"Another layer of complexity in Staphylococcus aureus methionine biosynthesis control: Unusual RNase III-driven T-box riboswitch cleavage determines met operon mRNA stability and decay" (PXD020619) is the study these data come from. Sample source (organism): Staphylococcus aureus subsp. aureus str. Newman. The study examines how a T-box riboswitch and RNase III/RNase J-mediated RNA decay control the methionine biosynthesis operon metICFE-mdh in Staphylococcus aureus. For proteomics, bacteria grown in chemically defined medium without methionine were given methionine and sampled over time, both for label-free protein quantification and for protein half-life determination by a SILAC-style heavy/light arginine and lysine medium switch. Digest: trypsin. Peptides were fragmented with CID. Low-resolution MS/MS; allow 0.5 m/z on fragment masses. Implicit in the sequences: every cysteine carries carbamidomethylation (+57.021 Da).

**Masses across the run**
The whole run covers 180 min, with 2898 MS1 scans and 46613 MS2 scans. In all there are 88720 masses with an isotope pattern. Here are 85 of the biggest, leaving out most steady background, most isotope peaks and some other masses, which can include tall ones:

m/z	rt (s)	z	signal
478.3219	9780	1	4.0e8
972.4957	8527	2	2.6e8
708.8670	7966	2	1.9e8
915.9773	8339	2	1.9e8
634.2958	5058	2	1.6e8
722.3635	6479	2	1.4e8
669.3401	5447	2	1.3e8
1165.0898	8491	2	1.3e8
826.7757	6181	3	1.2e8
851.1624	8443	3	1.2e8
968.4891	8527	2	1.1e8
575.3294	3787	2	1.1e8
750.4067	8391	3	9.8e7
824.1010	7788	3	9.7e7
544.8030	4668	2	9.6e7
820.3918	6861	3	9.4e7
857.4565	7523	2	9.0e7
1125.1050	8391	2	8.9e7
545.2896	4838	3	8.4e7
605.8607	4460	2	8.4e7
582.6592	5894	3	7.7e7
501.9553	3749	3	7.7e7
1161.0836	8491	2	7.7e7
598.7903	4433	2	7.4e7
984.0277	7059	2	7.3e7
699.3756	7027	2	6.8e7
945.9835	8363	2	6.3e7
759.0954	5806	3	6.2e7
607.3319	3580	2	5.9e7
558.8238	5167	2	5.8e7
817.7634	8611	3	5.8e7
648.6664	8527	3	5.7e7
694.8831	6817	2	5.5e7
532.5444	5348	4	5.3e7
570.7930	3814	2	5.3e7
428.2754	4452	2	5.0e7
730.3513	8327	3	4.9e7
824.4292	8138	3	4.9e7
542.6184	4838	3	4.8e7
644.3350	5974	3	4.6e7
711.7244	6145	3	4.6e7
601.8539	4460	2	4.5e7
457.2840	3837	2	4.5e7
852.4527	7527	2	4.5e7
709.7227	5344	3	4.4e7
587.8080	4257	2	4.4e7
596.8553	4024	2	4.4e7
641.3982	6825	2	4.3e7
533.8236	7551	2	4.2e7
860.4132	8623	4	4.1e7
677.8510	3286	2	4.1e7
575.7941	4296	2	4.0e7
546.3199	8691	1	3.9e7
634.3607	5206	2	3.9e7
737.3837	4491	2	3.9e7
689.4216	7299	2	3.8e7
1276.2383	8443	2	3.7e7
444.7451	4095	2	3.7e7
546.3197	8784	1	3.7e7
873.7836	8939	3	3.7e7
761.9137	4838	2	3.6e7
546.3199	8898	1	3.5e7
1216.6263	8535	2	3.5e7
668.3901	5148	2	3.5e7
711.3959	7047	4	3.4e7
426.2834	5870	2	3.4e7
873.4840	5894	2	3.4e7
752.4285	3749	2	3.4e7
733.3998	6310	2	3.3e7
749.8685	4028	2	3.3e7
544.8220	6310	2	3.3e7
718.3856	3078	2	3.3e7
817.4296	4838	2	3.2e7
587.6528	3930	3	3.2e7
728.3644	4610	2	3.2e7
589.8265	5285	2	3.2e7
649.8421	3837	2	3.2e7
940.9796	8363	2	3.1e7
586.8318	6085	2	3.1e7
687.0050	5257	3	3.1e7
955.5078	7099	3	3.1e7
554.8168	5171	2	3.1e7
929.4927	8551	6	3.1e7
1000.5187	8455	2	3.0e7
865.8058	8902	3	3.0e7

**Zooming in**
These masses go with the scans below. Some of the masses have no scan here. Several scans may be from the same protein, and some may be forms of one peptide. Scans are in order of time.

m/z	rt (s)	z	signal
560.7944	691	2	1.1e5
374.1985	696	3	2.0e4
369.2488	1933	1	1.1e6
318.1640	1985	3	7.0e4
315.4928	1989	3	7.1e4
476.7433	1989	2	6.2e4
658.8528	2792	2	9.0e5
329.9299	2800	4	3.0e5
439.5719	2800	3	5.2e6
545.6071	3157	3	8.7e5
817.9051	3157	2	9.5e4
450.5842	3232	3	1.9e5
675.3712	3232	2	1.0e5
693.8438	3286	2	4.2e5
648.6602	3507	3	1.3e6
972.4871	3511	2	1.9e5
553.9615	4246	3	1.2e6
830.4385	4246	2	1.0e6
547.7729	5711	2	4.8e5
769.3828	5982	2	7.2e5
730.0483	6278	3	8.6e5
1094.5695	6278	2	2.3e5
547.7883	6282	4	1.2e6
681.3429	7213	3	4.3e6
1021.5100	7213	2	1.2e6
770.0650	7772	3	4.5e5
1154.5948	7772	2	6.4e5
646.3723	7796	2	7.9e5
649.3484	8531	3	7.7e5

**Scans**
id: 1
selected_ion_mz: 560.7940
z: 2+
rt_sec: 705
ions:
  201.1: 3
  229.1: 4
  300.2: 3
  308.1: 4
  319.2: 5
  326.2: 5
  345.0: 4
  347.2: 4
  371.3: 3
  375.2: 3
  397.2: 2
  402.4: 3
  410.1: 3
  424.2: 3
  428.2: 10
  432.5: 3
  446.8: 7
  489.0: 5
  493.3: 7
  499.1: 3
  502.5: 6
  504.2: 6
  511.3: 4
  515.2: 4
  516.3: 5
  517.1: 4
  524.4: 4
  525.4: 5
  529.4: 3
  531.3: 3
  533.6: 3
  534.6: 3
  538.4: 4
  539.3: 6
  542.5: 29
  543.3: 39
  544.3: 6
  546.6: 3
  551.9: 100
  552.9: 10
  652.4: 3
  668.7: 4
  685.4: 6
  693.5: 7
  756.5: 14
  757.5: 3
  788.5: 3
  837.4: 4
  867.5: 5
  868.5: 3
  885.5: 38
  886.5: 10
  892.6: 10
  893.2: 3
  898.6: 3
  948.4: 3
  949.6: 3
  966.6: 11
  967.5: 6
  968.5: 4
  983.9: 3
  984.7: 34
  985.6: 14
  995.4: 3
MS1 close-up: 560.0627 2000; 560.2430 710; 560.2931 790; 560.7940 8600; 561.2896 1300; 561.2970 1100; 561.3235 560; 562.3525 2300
Identified fragments:
| m/z | ion |
|---|---|
| 371.3 | y3 |
| 428.2 | y4 |
| 539.3 | y5-18 |
| 551.9 | precursor-18^2 |
| 685.4 | y6 |
| 693.5 | b6 |
| 756.5 | y7 |
| 757.5 | y7 13C |
| 837.4 | b8 |
| 867.5 | y8-18 |
| 885.5 | y8 |
| 886.5 | y8 13C |
| 966.6 | b9 |
| 984.7 | y9 |
| 985.6 | y9 13C |
Suggested sequence: K(+8)VEAQEGSEK(+8) (confidence 99%)

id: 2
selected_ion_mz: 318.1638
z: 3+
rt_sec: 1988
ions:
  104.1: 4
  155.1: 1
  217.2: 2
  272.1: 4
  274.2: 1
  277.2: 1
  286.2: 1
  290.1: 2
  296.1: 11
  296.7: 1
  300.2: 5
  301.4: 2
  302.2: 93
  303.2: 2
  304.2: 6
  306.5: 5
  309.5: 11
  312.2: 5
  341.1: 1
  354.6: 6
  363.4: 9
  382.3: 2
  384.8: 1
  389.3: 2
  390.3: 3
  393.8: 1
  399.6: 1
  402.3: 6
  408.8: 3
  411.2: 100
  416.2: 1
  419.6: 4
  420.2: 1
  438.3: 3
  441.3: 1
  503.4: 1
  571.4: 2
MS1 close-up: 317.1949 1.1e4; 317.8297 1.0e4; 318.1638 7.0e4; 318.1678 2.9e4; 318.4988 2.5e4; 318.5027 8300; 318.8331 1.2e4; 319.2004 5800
Identified fragments:
| m/z | ion |
|---|---|
| 354.6 | y5^2 |
| 382.3 | b3 |
| 411.2 | y6^2 |
| 571.4 | y4 |
Suggested sequence: MLHETWK(+8) (confidence 90%)

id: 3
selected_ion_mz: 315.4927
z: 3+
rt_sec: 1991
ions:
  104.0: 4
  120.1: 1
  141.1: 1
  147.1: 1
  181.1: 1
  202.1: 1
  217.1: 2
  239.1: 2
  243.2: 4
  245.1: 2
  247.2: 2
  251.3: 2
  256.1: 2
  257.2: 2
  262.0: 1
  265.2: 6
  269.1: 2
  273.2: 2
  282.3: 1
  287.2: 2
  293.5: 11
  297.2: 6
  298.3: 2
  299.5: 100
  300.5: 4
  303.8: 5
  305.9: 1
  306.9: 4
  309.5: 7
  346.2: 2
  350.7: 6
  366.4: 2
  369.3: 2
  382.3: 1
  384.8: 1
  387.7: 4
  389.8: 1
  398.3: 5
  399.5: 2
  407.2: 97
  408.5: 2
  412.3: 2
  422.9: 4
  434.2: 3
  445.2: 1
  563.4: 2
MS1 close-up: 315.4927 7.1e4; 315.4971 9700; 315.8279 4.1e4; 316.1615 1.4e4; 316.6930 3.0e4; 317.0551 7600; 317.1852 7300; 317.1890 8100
Identified fragments:
| m/z | ion |
|---|---|
| 256.1 | b4^2 |
| 306.9 | b5^2 |
| 350.7 | y5^2 |
| 407.2 | y6^2 |
| 434.2 | y3 |
Suggested sequence: MLHETWK (confidence 99%)

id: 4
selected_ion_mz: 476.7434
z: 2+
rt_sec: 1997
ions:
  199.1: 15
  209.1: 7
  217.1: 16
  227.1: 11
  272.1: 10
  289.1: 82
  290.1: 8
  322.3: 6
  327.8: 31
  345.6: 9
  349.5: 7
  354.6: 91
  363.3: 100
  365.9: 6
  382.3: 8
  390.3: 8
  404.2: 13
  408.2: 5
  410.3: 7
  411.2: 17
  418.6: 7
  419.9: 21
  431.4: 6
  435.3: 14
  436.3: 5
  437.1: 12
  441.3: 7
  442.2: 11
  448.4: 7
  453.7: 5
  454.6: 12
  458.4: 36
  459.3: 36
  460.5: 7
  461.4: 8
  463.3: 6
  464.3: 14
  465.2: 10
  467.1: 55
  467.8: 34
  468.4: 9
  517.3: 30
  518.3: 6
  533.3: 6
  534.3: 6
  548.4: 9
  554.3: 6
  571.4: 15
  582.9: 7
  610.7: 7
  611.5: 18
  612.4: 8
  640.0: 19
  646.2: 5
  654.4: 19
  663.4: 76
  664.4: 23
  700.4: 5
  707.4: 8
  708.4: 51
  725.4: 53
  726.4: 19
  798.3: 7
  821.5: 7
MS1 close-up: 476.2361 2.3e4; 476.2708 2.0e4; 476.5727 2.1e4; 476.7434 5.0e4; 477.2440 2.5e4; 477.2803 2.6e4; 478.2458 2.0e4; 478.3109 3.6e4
Same neutral mass as scan 2, at another charge and at about the same time. Shared peaks include scan 2's b3, y4, y5^2 and y6^2.
Identified fragments:
| m/z | ion |
|---|---|
| 217.1 | a2 |
| 227.1 | b2-18 |
| 354.6 | y5^2 |
| 382.3 | b3 |
| 411.2 | y6^2 |
| 442.2 | y3 |
| 467.8 | precursor-18^2 |
| 554.3 | y4-17 |
| 571.4 | y4 |
| 708.4 | y5 |
| 798.3 | b6 |
| 821.5 | y6 |
Suggested sequence: MLHETWK(+8) (confidence 99%)

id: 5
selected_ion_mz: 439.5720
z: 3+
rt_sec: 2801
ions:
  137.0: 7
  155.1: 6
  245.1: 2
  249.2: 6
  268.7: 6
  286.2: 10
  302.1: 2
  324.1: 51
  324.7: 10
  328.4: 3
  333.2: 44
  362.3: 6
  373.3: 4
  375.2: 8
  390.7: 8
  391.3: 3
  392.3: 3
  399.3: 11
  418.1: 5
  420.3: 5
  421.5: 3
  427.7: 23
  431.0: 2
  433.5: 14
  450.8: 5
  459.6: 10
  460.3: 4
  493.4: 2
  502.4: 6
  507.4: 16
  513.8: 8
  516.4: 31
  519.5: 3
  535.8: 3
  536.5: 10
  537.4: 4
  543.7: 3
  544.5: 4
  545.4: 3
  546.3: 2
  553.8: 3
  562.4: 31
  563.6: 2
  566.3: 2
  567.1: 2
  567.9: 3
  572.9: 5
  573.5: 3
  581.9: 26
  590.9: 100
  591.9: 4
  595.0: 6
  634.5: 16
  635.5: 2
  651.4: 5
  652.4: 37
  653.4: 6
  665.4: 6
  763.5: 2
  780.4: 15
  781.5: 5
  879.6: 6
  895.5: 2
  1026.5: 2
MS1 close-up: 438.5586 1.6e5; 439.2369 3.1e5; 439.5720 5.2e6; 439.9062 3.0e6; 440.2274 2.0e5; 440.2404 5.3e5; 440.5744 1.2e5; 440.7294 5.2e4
Identified fragments:
| m/z | ion |
|---|---|
| 155.1 | y1 |
| 286.2 | y2 |
| 333.2 | y5^2 |
| 375.2 | y9^3 |
| 399.3 | y3 |
| 420.3 | b4-18 |
| 459.6 | b8^2 |
| 507.4 | b9-18^2 |
| 513.8 | y8^2 |
| 516.4 | b9^2 |
| 536.5 | y4 |
| 562.4 | y9^2 |
| 581.9 | b10^2 or y10-18^2 |
| 590.9 | y10^2 |
| 652.4 | b6 |
| 653.4 | b6 13C |
| 665.4 | y5 |
| 780.4 | y6 |
| 879.6 | y7 |
| 1026.5 | y8 |
Suggested sequence: K(+8)GPFVDEHLMK(+8) (confidence 99%)

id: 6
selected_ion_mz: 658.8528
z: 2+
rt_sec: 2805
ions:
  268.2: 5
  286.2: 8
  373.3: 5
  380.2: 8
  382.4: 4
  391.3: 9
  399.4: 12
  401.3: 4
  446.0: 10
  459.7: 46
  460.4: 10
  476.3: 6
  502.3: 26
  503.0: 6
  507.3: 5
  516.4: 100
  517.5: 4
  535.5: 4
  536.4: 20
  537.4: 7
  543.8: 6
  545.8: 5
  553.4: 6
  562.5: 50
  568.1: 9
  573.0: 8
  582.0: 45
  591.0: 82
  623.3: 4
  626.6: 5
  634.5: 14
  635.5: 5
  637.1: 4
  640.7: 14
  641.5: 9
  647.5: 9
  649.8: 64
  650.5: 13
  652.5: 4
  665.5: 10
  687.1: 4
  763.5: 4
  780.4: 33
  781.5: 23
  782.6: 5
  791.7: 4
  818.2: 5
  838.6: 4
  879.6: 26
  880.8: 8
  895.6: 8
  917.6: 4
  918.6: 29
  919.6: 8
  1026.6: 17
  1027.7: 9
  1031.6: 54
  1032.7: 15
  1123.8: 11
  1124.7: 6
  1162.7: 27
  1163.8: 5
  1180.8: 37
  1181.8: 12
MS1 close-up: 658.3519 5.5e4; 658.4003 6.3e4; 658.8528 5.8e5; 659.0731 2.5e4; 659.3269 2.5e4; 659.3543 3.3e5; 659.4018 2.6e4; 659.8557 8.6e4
Same neutral mass as scan 5, at another charge and at about the same time. The peaks in common include scan 5's y3, y4, y5, y6, y7, y8, y9^2 and y10^2.
Identified fragments:
| m/z | ion |
|---|---|
| 286.2 | y2 |
| 399.4 | y3 |
| 516.4 | b9^2 |
| 536.4 | y4 |
| 537.4 | b5 |
| 562.5 | y9^2 |
| 582.0 | b10^2 or y10-18^2 |
| 591.0 | y10^2 |
| 634.5 | b6-18 |
| 647.5 | y5-18 |
| 649.8 | precursor-18^2 |
| 652.5 | b6 |
| 665.5 | y5 |
| 780.4 | y6 |
| 781.5 | b7 |
| 782.6 | b7 13C |
| 879.6 | y7 |
| 880.8 | y7 13C |
| 918.6 | b8 |
| 919.6 | b8 13C |
| 1026.6 | y8 |
| 1027.7 | y8 13C |
| 1031.6 | b9 |
| 1032.7 | b9 13C |
| 1123.8 | y9 |
| 1124.7 | y9 13C |
| 1162.7 | b10 |
| 1163.8 | b10 13C |
| 1180.8 | y10 |
| 1181.8 | y10 13C |
Suggested sequence: K(+8)GPFVDEHLMK(+8) (confidence 99%)

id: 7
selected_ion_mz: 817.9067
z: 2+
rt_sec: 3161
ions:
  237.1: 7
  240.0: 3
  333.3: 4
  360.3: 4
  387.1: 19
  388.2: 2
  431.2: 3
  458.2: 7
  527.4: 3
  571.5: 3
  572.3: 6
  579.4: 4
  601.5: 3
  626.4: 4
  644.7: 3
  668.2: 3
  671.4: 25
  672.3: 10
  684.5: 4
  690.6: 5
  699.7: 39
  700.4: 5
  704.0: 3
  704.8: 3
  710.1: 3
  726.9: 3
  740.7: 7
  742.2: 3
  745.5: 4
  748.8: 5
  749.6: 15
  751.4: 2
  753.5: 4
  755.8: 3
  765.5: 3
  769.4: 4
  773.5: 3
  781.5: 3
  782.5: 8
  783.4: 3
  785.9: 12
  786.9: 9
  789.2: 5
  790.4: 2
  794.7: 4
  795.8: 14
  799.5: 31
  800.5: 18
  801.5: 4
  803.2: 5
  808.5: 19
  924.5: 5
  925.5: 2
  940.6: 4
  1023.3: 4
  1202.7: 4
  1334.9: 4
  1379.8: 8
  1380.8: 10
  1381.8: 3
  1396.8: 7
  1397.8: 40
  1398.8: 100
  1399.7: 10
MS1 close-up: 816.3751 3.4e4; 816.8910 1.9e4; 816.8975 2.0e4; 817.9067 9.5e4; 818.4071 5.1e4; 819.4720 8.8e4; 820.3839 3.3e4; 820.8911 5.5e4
Identified fragments:
| m/z | ion |
|---|---|
| 237.1 | b2 |
| 431.2 | y4-17 |
| 699.7 | y12^2 |
| 749.6 | y13^2 |
| 940.6 | y8 |
| 1202.7 | y10 |
| 1380.8 | y12-18 |
| 1398.8 | y12 |
| 1399.7 | y12 13C |
Suggested sequence: HVPVYVTEDM(ox)VGHK(+8) (confidence 98%)

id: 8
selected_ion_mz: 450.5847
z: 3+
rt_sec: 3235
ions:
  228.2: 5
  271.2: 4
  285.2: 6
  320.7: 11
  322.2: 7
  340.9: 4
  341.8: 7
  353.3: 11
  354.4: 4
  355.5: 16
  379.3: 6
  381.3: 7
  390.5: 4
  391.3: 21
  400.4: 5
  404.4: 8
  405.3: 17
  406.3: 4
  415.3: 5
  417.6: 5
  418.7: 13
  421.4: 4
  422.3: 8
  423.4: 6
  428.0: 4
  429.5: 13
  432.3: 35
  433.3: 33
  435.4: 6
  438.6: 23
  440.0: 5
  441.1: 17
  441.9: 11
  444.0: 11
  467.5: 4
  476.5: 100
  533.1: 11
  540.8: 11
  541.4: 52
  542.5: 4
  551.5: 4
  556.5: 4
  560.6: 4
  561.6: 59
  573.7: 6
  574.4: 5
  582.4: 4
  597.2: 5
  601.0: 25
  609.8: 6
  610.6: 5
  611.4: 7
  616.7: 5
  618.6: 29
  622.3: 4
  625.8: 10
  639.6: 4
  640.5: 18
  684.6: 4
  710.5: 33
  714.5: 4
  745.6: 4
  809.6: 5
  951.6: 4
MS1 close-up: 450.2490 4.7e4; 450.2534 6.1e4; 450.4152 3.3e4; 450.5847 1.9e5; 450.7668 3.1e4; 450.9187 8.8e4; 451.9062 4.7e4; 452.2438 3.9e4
Identified fragments:
| m/z | ion |
|---|---|
| 320.7 | y6^2 |
| 353.3 | b3 |
| 355.5 | y3 or b6^2 |
| 405.3 | b7^2 |
| 541.4 | y5 |
| 542.5 | y5 13C |
| 582.4 | y10^2 |
| 625.8 | y11^2 |
| 640.5 | y6 |
| 710.5 | b6 |
| 809.6 | b7 |
Suggested sequence: VSR(+10)EDIVSVAEK(+8) (confidence 99%)

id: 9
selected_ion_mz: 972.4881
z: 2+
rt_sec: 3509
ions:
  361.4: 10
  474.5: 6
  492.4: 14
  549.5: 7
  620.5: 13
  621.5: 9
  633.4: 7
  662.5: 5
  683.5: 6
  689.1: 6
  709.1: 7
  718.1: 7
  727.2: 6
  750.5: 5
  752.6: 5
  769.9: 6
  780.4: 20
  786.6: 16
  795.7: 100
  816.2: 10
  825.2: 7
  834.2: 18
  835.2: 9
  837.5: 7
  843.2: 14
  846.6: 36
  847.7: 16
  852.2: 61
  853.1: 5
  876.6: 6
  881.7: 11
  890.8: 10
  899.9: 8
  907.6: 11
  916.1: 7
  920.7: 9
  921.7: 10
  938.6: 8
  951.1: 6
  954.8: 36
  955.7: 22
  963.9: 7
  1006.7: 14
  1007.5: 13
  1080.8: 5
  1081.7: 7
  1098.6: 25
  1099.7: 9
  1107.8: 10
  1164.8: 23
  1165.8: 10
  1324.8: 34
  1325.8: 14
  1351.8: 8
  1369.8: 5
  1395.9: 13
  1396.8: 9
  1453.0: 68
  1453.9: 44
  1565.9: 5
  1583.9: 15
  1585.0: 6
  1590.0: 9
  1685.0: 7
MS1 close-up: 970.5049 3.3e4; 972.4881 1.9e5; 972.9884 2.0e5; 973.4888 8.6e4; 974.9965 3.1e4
Identified fragments:
| m/z | ion |
|---|---|
| 361.4 | y3 |
| 492.4 | b4 |
| 549.5 | b5 |
| 620.5 | b6 |
| 662.5 | y6 |
| 718.1 | y14-18^2 |
| 752.6 | a7 |
| 780.4 | b7 |
| 786.6 | y15-18^2 |
| 795.7 | y15^2 |
| 837.5 | b8 |
| 843.2 | b16^2 or y16-18^2 |
| 846.6 | y8 |
| 847.7 | y8 13C |
| 852.2 | y16^2 |
| 916.1 | y17^2 |
| 920.7 | b9-18 |
| 921.7 | b9-17 |
| 938.6 | b9 |
| 1006.7 | y9 |
| 1080.8 | b10-18 |
| 1081.7 | b10-17 |
| 1098.6 | b10 |
| 1099.7 | b10 13C |
| 1107.8 | y10 |
| 1164.8 | y11 |
| 1165.8 | y11 13C |
| 1324.8 | y12 |
| 1325.8 | y12 13C |
| 1351.8 | b13-18 |
| 1369.8 | b13 |
| 1395.9 | y13 |
| 1396.8 | y13 13C |
| 1453.0 | y14 |
| 1453.9 | y14 13C |
| 1565.9 | b15-18 |
| 1583.9 | b15 |
| 1585.0 | b15 13C |
| 1590.0 | y15 |
Suggested sequence: LQLHGACGTCPSSTITLK (confidence 99%)

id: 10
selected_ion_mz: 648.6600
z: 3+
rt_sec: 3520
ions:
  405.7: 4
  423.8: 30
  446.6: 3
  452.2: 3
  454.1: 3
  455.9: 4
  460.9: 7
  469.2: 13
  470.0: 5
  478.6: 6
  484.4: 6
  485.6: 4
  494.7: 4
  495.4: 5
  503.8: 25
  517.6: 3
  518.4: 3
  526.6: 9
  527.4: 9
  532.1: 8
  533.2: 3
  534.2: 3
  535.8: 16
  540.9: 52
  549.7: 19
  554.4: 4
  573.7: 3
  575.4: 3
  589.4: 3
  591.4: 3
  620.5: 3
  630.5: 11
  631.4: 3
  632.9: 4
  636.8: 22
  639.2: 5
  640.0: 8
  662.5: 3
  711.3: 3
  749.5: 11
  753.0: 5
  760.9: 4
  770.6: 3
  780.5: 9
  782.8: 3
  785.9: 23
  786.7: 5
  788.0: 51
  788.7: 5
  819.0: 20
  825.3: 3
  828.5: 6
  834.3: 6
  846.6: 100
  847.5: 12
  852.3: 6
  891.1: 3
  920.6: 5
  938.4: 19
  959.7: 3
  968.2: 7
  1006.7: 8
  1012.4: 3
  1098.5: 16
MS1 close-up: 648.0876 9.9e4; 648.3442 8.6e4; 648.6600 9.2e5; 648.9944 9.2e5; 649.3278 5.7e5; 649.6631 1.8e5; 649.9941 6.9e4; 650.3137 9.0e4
The same neutral mass as scan 9, at another charge and at about the same time. Shared peaks include scan 9's b6, b7, b9, b10, y6, y8 and y9.
Identified fragments:
| m/z | ion |
|---|---|
| 423.8 | y8^2 |
| 503.8 | y9^2 |
| 540.9 | b10-18^2 |
| 549.7 | b10^2 |
| 554.4 | y10^2 |
| 575.4 | y5 |
| 620.5 | b6 |
| 662.5 | y6 |
| 749.5 | y7 |
| 780.5 | b7 |
| 828.5 | y8-18 |
| 846.6 | y8 |
| 847.5 | y8 13C |
| 938.4 | b9 |
| 1006.7 | y9 |
| 1098.5 | b10 |
Suggested sequence: LQLHGACGTCPSSTITLK (confidence 99%)

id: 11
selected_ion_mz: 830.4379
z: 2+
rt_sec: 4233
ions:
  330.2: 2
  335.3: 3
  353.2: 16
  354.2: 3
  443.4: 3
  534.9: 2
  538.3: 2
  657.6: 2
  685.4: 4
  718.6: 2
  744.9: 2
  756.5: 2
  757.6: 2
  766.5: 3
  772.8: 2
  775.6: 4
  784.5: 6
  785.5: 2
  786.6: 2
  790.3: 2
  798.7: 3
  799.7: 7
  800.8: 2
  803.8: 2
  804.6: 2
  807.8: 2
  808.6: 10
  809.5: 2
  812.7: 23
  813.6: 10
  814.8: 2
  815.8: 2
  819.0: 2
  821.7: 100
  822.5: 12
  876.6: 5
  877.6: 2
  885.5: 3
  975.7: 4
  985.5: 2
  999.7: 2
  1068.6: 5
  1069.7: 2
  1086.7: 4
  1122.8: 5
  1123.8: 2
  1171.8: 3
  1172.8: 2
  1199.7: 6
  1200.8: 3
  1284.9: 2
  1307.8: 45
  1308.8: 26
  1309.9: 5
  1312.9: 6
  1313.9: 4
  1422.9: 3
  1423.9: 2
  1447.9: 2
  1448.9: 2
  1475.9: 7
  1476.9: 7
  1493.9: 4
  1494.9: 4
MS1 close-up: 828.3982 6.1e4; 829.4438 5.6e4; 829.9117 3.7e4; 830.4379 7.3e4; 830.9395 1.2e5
Identified fragments:
| m/z | ion |
|---|---|
| 335.3 | b3-18 |
| 353.2 | b3 |
| 354.2 | b3 13C |
| 538.3 | b5 |
| 685.4 | b6 |
| 718.6 | y6 |
| 766.5 | b7-18 |
| 775.6 | y7 |
| 784.5 | b7 |
| 785.5 | b7 13C |
| 821.7 | precursor-18^2 |
| 876.6 | y8 |
| 877.6 | y8 13C |
| 885.5 | b8 |
| 975.7 | y9 |
| 999.7 | b10 |
| 1068.6 | b11-18 |
| 1086.7 | b11 |
| 1122.8 | y10 |
| 1123.8 | y10 13C |
| 1171.8 | a12 |
| 1199.7 | b12 |
| 1200.8 | b12 13C |
| 1307.8 | y12 |
| 1308.8 | y12 13C |
| 1312.9 | b13 |
| 1313.9 | b13 13C |
| 1422.9 | y13 |
| 1423.9 | y13 13C |
| 1447.9 | a14 |
| 1493.9 | y14 |
| 1494.9 | y14 13C |
Suggested sequence: R(+10)ADGQFVTGGSILYR(+10) (confidence 99%)

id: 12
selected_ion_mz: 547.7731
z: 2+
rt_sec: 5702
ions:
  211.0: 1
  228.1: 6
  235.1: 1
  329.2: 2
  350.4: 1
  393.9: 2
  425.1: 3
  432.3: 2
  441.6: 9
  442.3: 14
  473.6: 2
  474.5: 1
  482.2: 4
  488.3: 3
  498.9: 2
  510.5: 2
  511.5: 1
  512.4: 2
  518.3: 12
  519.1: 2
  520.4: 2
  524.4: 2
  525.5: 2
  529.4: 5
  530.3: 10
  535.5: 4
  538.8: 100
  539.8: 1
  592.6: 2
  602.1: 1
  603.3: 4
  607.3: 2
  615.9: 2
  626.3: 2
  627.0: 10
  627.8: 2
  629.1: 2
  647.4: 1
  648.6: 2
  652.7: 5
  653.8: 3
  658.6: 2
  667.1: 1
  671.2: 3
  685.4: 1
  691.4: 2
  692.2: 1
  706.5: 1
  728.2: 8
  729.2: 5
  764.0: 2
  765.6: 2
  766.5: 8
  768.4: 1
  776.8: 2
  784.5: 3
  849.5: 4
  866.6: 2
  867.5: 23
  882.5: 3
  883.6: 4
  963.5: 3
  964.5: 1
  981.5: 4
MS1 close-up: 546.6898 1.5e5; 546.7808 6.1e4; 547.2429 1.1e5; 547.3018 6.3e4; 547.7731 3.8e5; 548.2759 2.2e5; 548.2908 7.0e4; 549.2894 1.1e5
Identified fragments:
| m/z | ion |
|---|---|
| 228.1 | b2 |
| 329.2 | b3 |
| 488.3 | y3 |
| 538.8 | precursor-18^2 |
| 603.3 | y4 |
| 766.5 | y5 |
| 849.5 | y6-18 |
| 867.5 | y6 |
| 963.5 | y7-18 |
| 981.5 | y7 |
Suggested sequence: INTYDWFK(+8) (confidence 99%)

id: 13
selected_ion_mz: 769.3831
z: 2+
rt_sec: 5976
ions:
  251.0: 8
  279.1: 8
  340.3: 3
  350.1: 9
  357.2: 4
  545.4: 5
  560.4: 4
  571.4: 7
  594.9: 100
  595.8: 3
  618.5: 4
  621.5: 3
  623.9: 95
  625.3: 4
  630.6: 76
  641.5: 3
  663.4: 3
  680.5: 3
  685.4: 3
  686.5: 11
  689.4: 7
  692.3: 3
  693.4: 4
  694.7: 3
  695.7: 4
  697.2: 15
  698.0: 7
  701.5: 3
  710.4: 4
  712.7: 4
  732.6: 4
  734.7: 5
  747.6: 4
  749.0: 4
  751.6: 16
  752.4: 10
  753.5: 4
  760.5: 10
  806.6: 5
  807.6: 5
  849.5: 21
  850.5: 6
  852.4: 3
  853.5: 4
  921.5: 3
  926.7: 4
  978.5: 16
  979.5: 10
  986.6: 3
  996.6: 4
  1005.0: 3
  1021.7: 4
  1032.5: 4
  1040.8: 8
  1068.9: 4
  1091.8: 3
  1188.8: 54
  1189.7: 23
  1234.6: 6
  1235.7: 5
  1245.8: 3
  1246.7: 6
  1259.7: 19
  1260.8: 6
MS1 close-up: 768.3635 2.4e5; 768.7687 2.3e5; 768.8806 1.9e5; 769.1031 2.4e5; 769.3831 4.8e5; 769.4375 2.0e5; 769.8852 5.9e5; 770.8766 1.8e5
Identified fragments:
| m/z | ion |
|---|---|
| 279.1 | b2 |
| 340.3 | y3-17 |
| 350.1 | b3 |
| 357.2 | y3 |
| 560.4 | b5 |
| 571.4 | y5 |
| 594.9 | y10^2 |
| 630.6 | y11^2 |
| 686.5 | y6 |
| 689.4 | b6 |
| 760.5 | precursor-18^2 |
| 849.5 | y7 |
| 850.5 | y7 13C |
| 852.4 | b7 |
| 978.5 | y8 |
| 979.5 | y8 13C |
| 1188.8 | y10 |
| 1189.7 | y10 13C |
| 1259.7 | y11 |
| 1260.8 | y11 13C |
Suggested sequence: FMAPLEYDTITAR(+10) (confidence 99%)

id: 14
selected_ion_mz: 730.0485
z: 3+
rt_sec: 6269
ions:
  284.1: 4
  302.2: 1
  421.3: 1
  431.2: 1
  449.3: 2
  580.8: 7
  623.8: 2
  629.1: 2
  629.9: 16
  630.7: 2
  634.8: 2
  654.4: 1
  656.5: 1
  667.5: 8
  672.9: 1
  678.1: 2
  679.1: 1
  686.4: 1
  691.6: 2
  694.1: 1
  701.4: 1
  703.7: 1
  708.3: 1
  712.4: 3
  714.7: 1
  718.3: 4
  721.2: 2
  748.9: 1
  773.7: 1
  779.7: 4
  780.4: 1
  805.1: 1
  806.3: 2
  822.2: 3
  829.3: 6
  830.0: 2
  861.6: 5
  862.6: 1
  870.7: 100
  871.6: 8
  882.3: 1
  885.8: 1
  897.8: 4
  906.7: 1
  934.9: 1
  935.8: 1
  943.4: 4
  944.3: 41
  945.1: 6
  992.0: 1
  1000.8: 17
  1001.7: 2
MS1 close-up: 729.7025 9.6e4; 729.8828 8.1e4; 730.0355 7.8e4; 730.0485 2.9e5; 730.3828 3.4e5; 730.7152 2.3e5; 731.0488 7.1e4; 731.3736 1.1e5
Identified fragments:
| m/z | ion |
|---|---|
| 284.1 | b3-18 |
| 580.8 | y15^3 |
| 629.9 | y16^3 |
| 667.5 | y17^3 |
| 691.6 | y12^2 |
| 822.2 | y14^2 |
| 861.6 | y15-18^2 |
| 870.7 | y15^2 |
| 944.3 | y16^2 |
| 1000.8 | y17^2 |
Suggested sequence: STIFPNFIGHTFAVYDGR(+10)K(+8) (confidence 90%)

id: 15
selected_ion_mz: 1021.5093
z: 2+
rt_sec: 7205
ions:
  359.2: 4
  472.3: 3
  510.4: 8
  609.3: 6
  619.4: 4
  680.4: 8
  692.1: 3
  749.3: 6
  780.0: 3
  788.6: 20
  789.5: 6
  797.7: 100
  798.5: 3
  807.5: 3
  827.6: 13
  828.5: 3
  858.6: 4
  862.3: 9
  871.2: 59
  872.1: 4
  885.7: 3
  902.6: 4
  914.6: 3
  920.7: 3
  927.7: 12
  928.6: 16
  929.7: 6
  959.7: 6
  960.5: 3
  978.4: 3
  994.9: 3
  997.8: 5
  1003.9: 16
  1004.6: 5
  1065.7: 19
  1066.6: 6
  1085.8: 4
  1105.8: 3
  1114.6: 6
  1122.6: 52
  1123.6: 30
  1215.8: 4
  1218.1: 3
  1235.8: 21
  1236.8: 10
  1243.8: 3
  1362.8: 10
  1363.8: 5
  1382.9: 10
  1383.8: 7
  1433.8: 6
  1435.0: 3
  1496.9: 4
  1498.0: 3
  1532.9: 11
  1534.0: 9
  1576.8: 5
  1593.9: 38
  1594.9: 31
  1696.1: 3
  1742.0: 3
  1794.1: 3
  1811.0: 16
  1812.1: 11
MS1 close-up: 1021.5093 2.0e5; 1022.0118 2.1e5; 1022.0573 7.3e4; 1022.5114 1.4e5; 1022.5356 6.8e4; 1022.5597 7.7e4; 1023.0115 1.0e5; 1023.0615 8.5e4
Against scan 14, this peptide measures about 146.12 Da lighter. Moved by the same mass, divided by the ion's charge: scan 14's y15^2 to 797.7 (y14^2 here), y16^2 to 871.2 (y15^2 here), y17^2 to 927.7 (y16^2 here).
Identified fragments:
| m/z | ion |
|---|---|
| 510.4 | y4 |
| 609.3 | y5 |
| 680.4 | y6 |
| 692.1 | y12^2 |
| 788.6 | y14-18^2 |
| 797.7 | y14^2 |
| 807.5 | b7 |
| 827.6 | y7 |
| 828.5 | y7 13C |
| 862.3 | y15-18^2 |
| 871.2 | y15^2 |
| 902.6 | b8-18 |
| 920.7 | b8 |
| 927.7 | y16^2 |
| 928.6 | y8 |
| 929.7 | y8 13C |
| 959.7 | b9-18 |
| 960.5 | b9-18 13C |
| 978.4 | y17^2 |
| 1065.7 | y9 |
| 1066.6 | y9 13C |
| 1114.6 | b10 |
| 1122.6 | y10 |
| 1123.6 | y10 13C |
| 1215.8 | b11 |
| 1235.8 | y11 |
| 1236.8 | y11 13C |
| 1362.8 | b12 |
| 1363.8 | b12 13C |
| 1382.9 | y12 |
| 1383.8 | y12 13C |
| 1433.8 | b13 |
| 1435.0 | b13 13C |
| 1496.9 | y13 |
| 1498.0 | y13 13C |
| 1532.9 | b14 |
| 1534.0 | b14 13C |
| 1576.8 | y14-17 |
| 1593.9 | y14 |
| 1594.9 | y14 13C |
| 1696.1 | b15 |
| 1811.0 | b16 |
| 1812.1 | b16 13C |
Suggested sequence: STIFPNFIGHTFAVYDGR (confidence 99%)

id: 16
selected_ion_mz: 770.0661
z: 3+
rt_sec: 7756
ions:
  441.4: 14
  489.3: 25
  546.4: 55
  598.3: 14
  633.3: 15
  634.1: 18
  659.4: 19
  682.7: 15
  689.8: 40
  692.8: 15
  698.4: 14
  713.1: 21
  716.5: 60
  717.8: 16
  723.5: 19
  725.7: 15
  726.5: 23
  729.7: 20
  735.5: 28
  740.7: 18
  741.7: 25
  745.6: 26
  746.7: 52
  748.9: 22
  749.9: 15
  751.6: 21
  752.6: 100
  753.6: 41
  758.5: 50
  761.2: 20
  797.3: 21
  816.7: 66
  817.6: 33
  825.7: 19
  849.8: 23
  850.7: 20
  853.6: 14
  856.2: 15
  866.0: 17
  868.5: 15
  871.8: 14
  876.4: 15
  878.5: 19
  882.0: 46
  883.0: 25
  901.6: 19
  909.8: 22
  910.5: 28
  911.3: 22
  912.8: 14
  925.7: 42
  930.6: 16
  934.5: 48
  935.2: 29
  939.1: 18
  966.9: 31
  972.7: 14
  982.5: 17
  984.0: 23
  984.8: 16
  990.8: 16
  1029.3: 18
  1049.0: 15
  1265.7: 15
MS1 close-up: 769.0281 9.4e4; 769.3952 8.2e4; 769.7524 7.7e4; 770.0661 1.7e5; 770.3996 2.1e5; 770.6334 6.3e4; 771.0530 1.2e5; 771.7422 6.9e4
Identified fragments:
| m/z | ion |
|---|---|
| 441.4 | b5 |
| 489.3 | y4 |
| 546.4 | y5 |
| 659.4 | y6 |
| 689.8 | b14^2 |
| 716.5 | y7 |
| 723.5 | b8-17 |
| 746.7 | b15^2 |
| 797.3 | b16^2 |
| 816.7 | b17-18^2 |
| 817.6 | y8 |
| 825.7 | b17^2 |
| 849.8 | y16^2 |
| 882.0 | b18^2 |
| 901.6 | b19-18^2 |
| 930.6 | y9 |
| 934.5 | y18^2 |
| 990.8 | b20^2 |
Suggested sequence: AAANIGLEPEEVAIITGIGCSGR(+10) (confidence 99%)

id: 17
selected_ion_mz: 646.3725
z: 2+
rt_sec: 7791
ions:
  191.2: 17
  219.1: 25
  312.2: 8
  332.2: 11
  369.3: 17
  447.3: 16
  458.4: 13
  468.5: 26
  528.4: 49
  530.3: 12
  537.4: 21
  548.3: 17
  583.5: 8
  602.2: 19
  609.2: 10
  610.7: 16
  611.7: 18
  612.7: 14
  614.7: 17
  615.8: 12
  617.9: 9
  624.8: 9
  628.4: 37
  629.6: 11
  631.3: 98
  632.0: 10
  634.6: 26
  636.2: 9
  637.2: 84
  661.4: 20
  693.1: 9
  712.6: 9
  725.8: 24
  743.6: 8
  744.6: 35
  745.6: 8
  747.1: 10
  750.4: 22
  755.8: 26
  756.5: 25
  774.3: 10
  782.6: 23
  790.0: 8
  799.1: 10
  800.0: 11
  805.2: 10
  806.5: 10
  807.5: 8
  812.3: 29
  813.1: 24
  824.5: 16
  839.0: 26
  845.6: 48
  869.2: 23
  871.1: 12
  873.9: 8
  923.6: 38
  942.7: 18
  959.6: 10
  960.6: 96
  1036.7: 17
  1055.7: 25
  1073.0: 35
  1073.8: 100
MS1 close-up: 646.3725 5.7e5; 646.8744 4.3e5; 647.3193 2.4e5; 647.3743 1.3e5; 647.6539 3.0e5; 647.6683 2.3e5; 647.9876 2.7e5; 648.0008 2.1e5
Identified fragments:
| m/z | ion |
|---|---|
| 191.2 | a2 |
| 219.1 | b2 |
| 332.2 | b3 |
| 369.3 | y3 |
| 447.3 | b4 |
| 468.5 | y4 |
| 528.4 | y9-18^2 |
| 530.3 | b5-18 |
| 537.4 | y9^2 |
| 548.3 | b5 |
| 637.2 | precursor-18^2 |
| 661.4 | b6 |
| 744.6 | y6 |
| 745.6 | y6 13C |
| 806.5 | b7-18 |
| 824.5 | b7 |
| 845.6 | y7 |
| 923.6 | b8 |
| 960.6 | y8 |
| 1036.7 | b9 |
| 1055.7 | y9-18 |
| 1073.8 | y9 |
Suggested sequence: AFLDTIYVLTK(+8) (confidence 99%)

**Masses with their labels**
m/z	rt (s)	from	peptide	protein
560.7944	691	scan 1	K(+8)VEAQEGSEK(+8)	rpsS
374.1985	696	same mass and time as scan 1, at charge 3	K(+8)VEAQEGSEK(+8)	rpsS
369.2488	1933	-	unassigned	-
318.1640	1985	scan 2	MLHETWK(+8)	Uncharacterized protein (A0A0H3K8I5)
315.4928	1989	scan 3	MLHETWK	Uncharacterized protein (A0A0H3K8I5)
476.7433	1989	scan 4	MLHETWK(+8)	Uncharacterized protein (A0A0H3K8I5)
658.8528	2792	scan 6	K(+8)GPFVDEHLMK(+8)	rpsS
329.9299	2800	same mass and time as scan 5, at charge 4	K(+8)GPFVDEHLMK(+8)	rpsS
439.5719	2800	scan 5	K(+8)GPFVDEHLMK(+8)	rpsS
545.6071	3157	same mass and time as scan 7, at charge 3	HVPVYVTEDM(ox)VGHK(+8)	rpsS
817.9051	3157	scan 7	HVPVYVTEDM(ox)VGHK(+8)	rpsS
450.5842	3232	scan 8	VSR(+10)EDIVSVAEK(+8)	Uncharacterized protein (A0A0H3KCG1)
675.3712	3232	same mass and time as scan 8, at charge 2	VSR(+10)EDIVSVAEK(+8)	Uncharacterized protein (A0A0H3KCG1)
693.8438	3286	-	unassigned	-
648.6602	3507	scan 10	LQLHGACGTCPSSTITLK	Uncharacterized protein (A0A0H3K7R0)
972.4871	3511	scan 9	LQLHGACGTCPSSTITLK	Uncharacterized protein (A0A0H3K7R0)
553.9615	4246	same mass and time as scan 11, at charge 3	R(+10)ADGQFVTGGSILYR(+10)	rpmA
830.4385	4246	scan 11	R(+10)ADGQFVTGGSILYR(+10)	rpmA
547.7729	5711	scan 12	INTYDWFK(+8)	porB
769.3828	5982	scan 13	FMAPLEYDTITAR(+10)	Uncharacterized protein (A0A0H3KCG1)
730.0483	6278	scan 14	STIFPNFIGHTFAVYDGR(+10)K(+8)	rpsS
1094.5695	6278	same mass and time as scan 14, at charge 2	STIFPNFIGHTFAVYDGR(+10)K(+8)	rpsS
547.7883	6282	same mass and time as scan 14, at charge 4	STIFPNFIGHTFAVYDGR(+10)K(+8)	rpsS
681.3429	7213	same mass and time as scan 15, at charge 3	STIFPNFIGHTFAVYDGR	rpsS
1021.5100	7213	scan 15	STIFPNFIGHTFAVYDGR	rpsS
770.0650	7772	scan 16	AAANIGLEPEEVAIITGIGCSGR(+10)	porB
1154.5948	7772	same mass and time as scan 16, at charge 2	AAANIGLEPEEVAIITGIGCSGR(+10)	porB
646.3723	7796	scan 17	AFLDTIYVLTK(+8)	Uncharacterized protein (A0A0H3KCG1)
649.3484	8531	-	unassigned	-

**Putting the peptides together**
- Scans 1, 5, 6, 7, 14 and 15: 5 peptides of Small ribosomal subunit protein uS19 (rpsS, A6QJ88). These scans cover residues 7-27 and 38-70 of its 92 residues.
- Scans 8, 13 and 17: 3 peptides of Uncharacterized protein (NWMN_1187, A0A0H3KCG1). These scans cover residues 28-40 and 395-417 of its 421 residues.
- Scans 12 and 16: 2 peptides of Pyruvate ferredoxin oxidoreductase, beta subunit (porB, A0A0H3KCH0). These scans cover residues 31-53 and 205-212 of its 288 residues.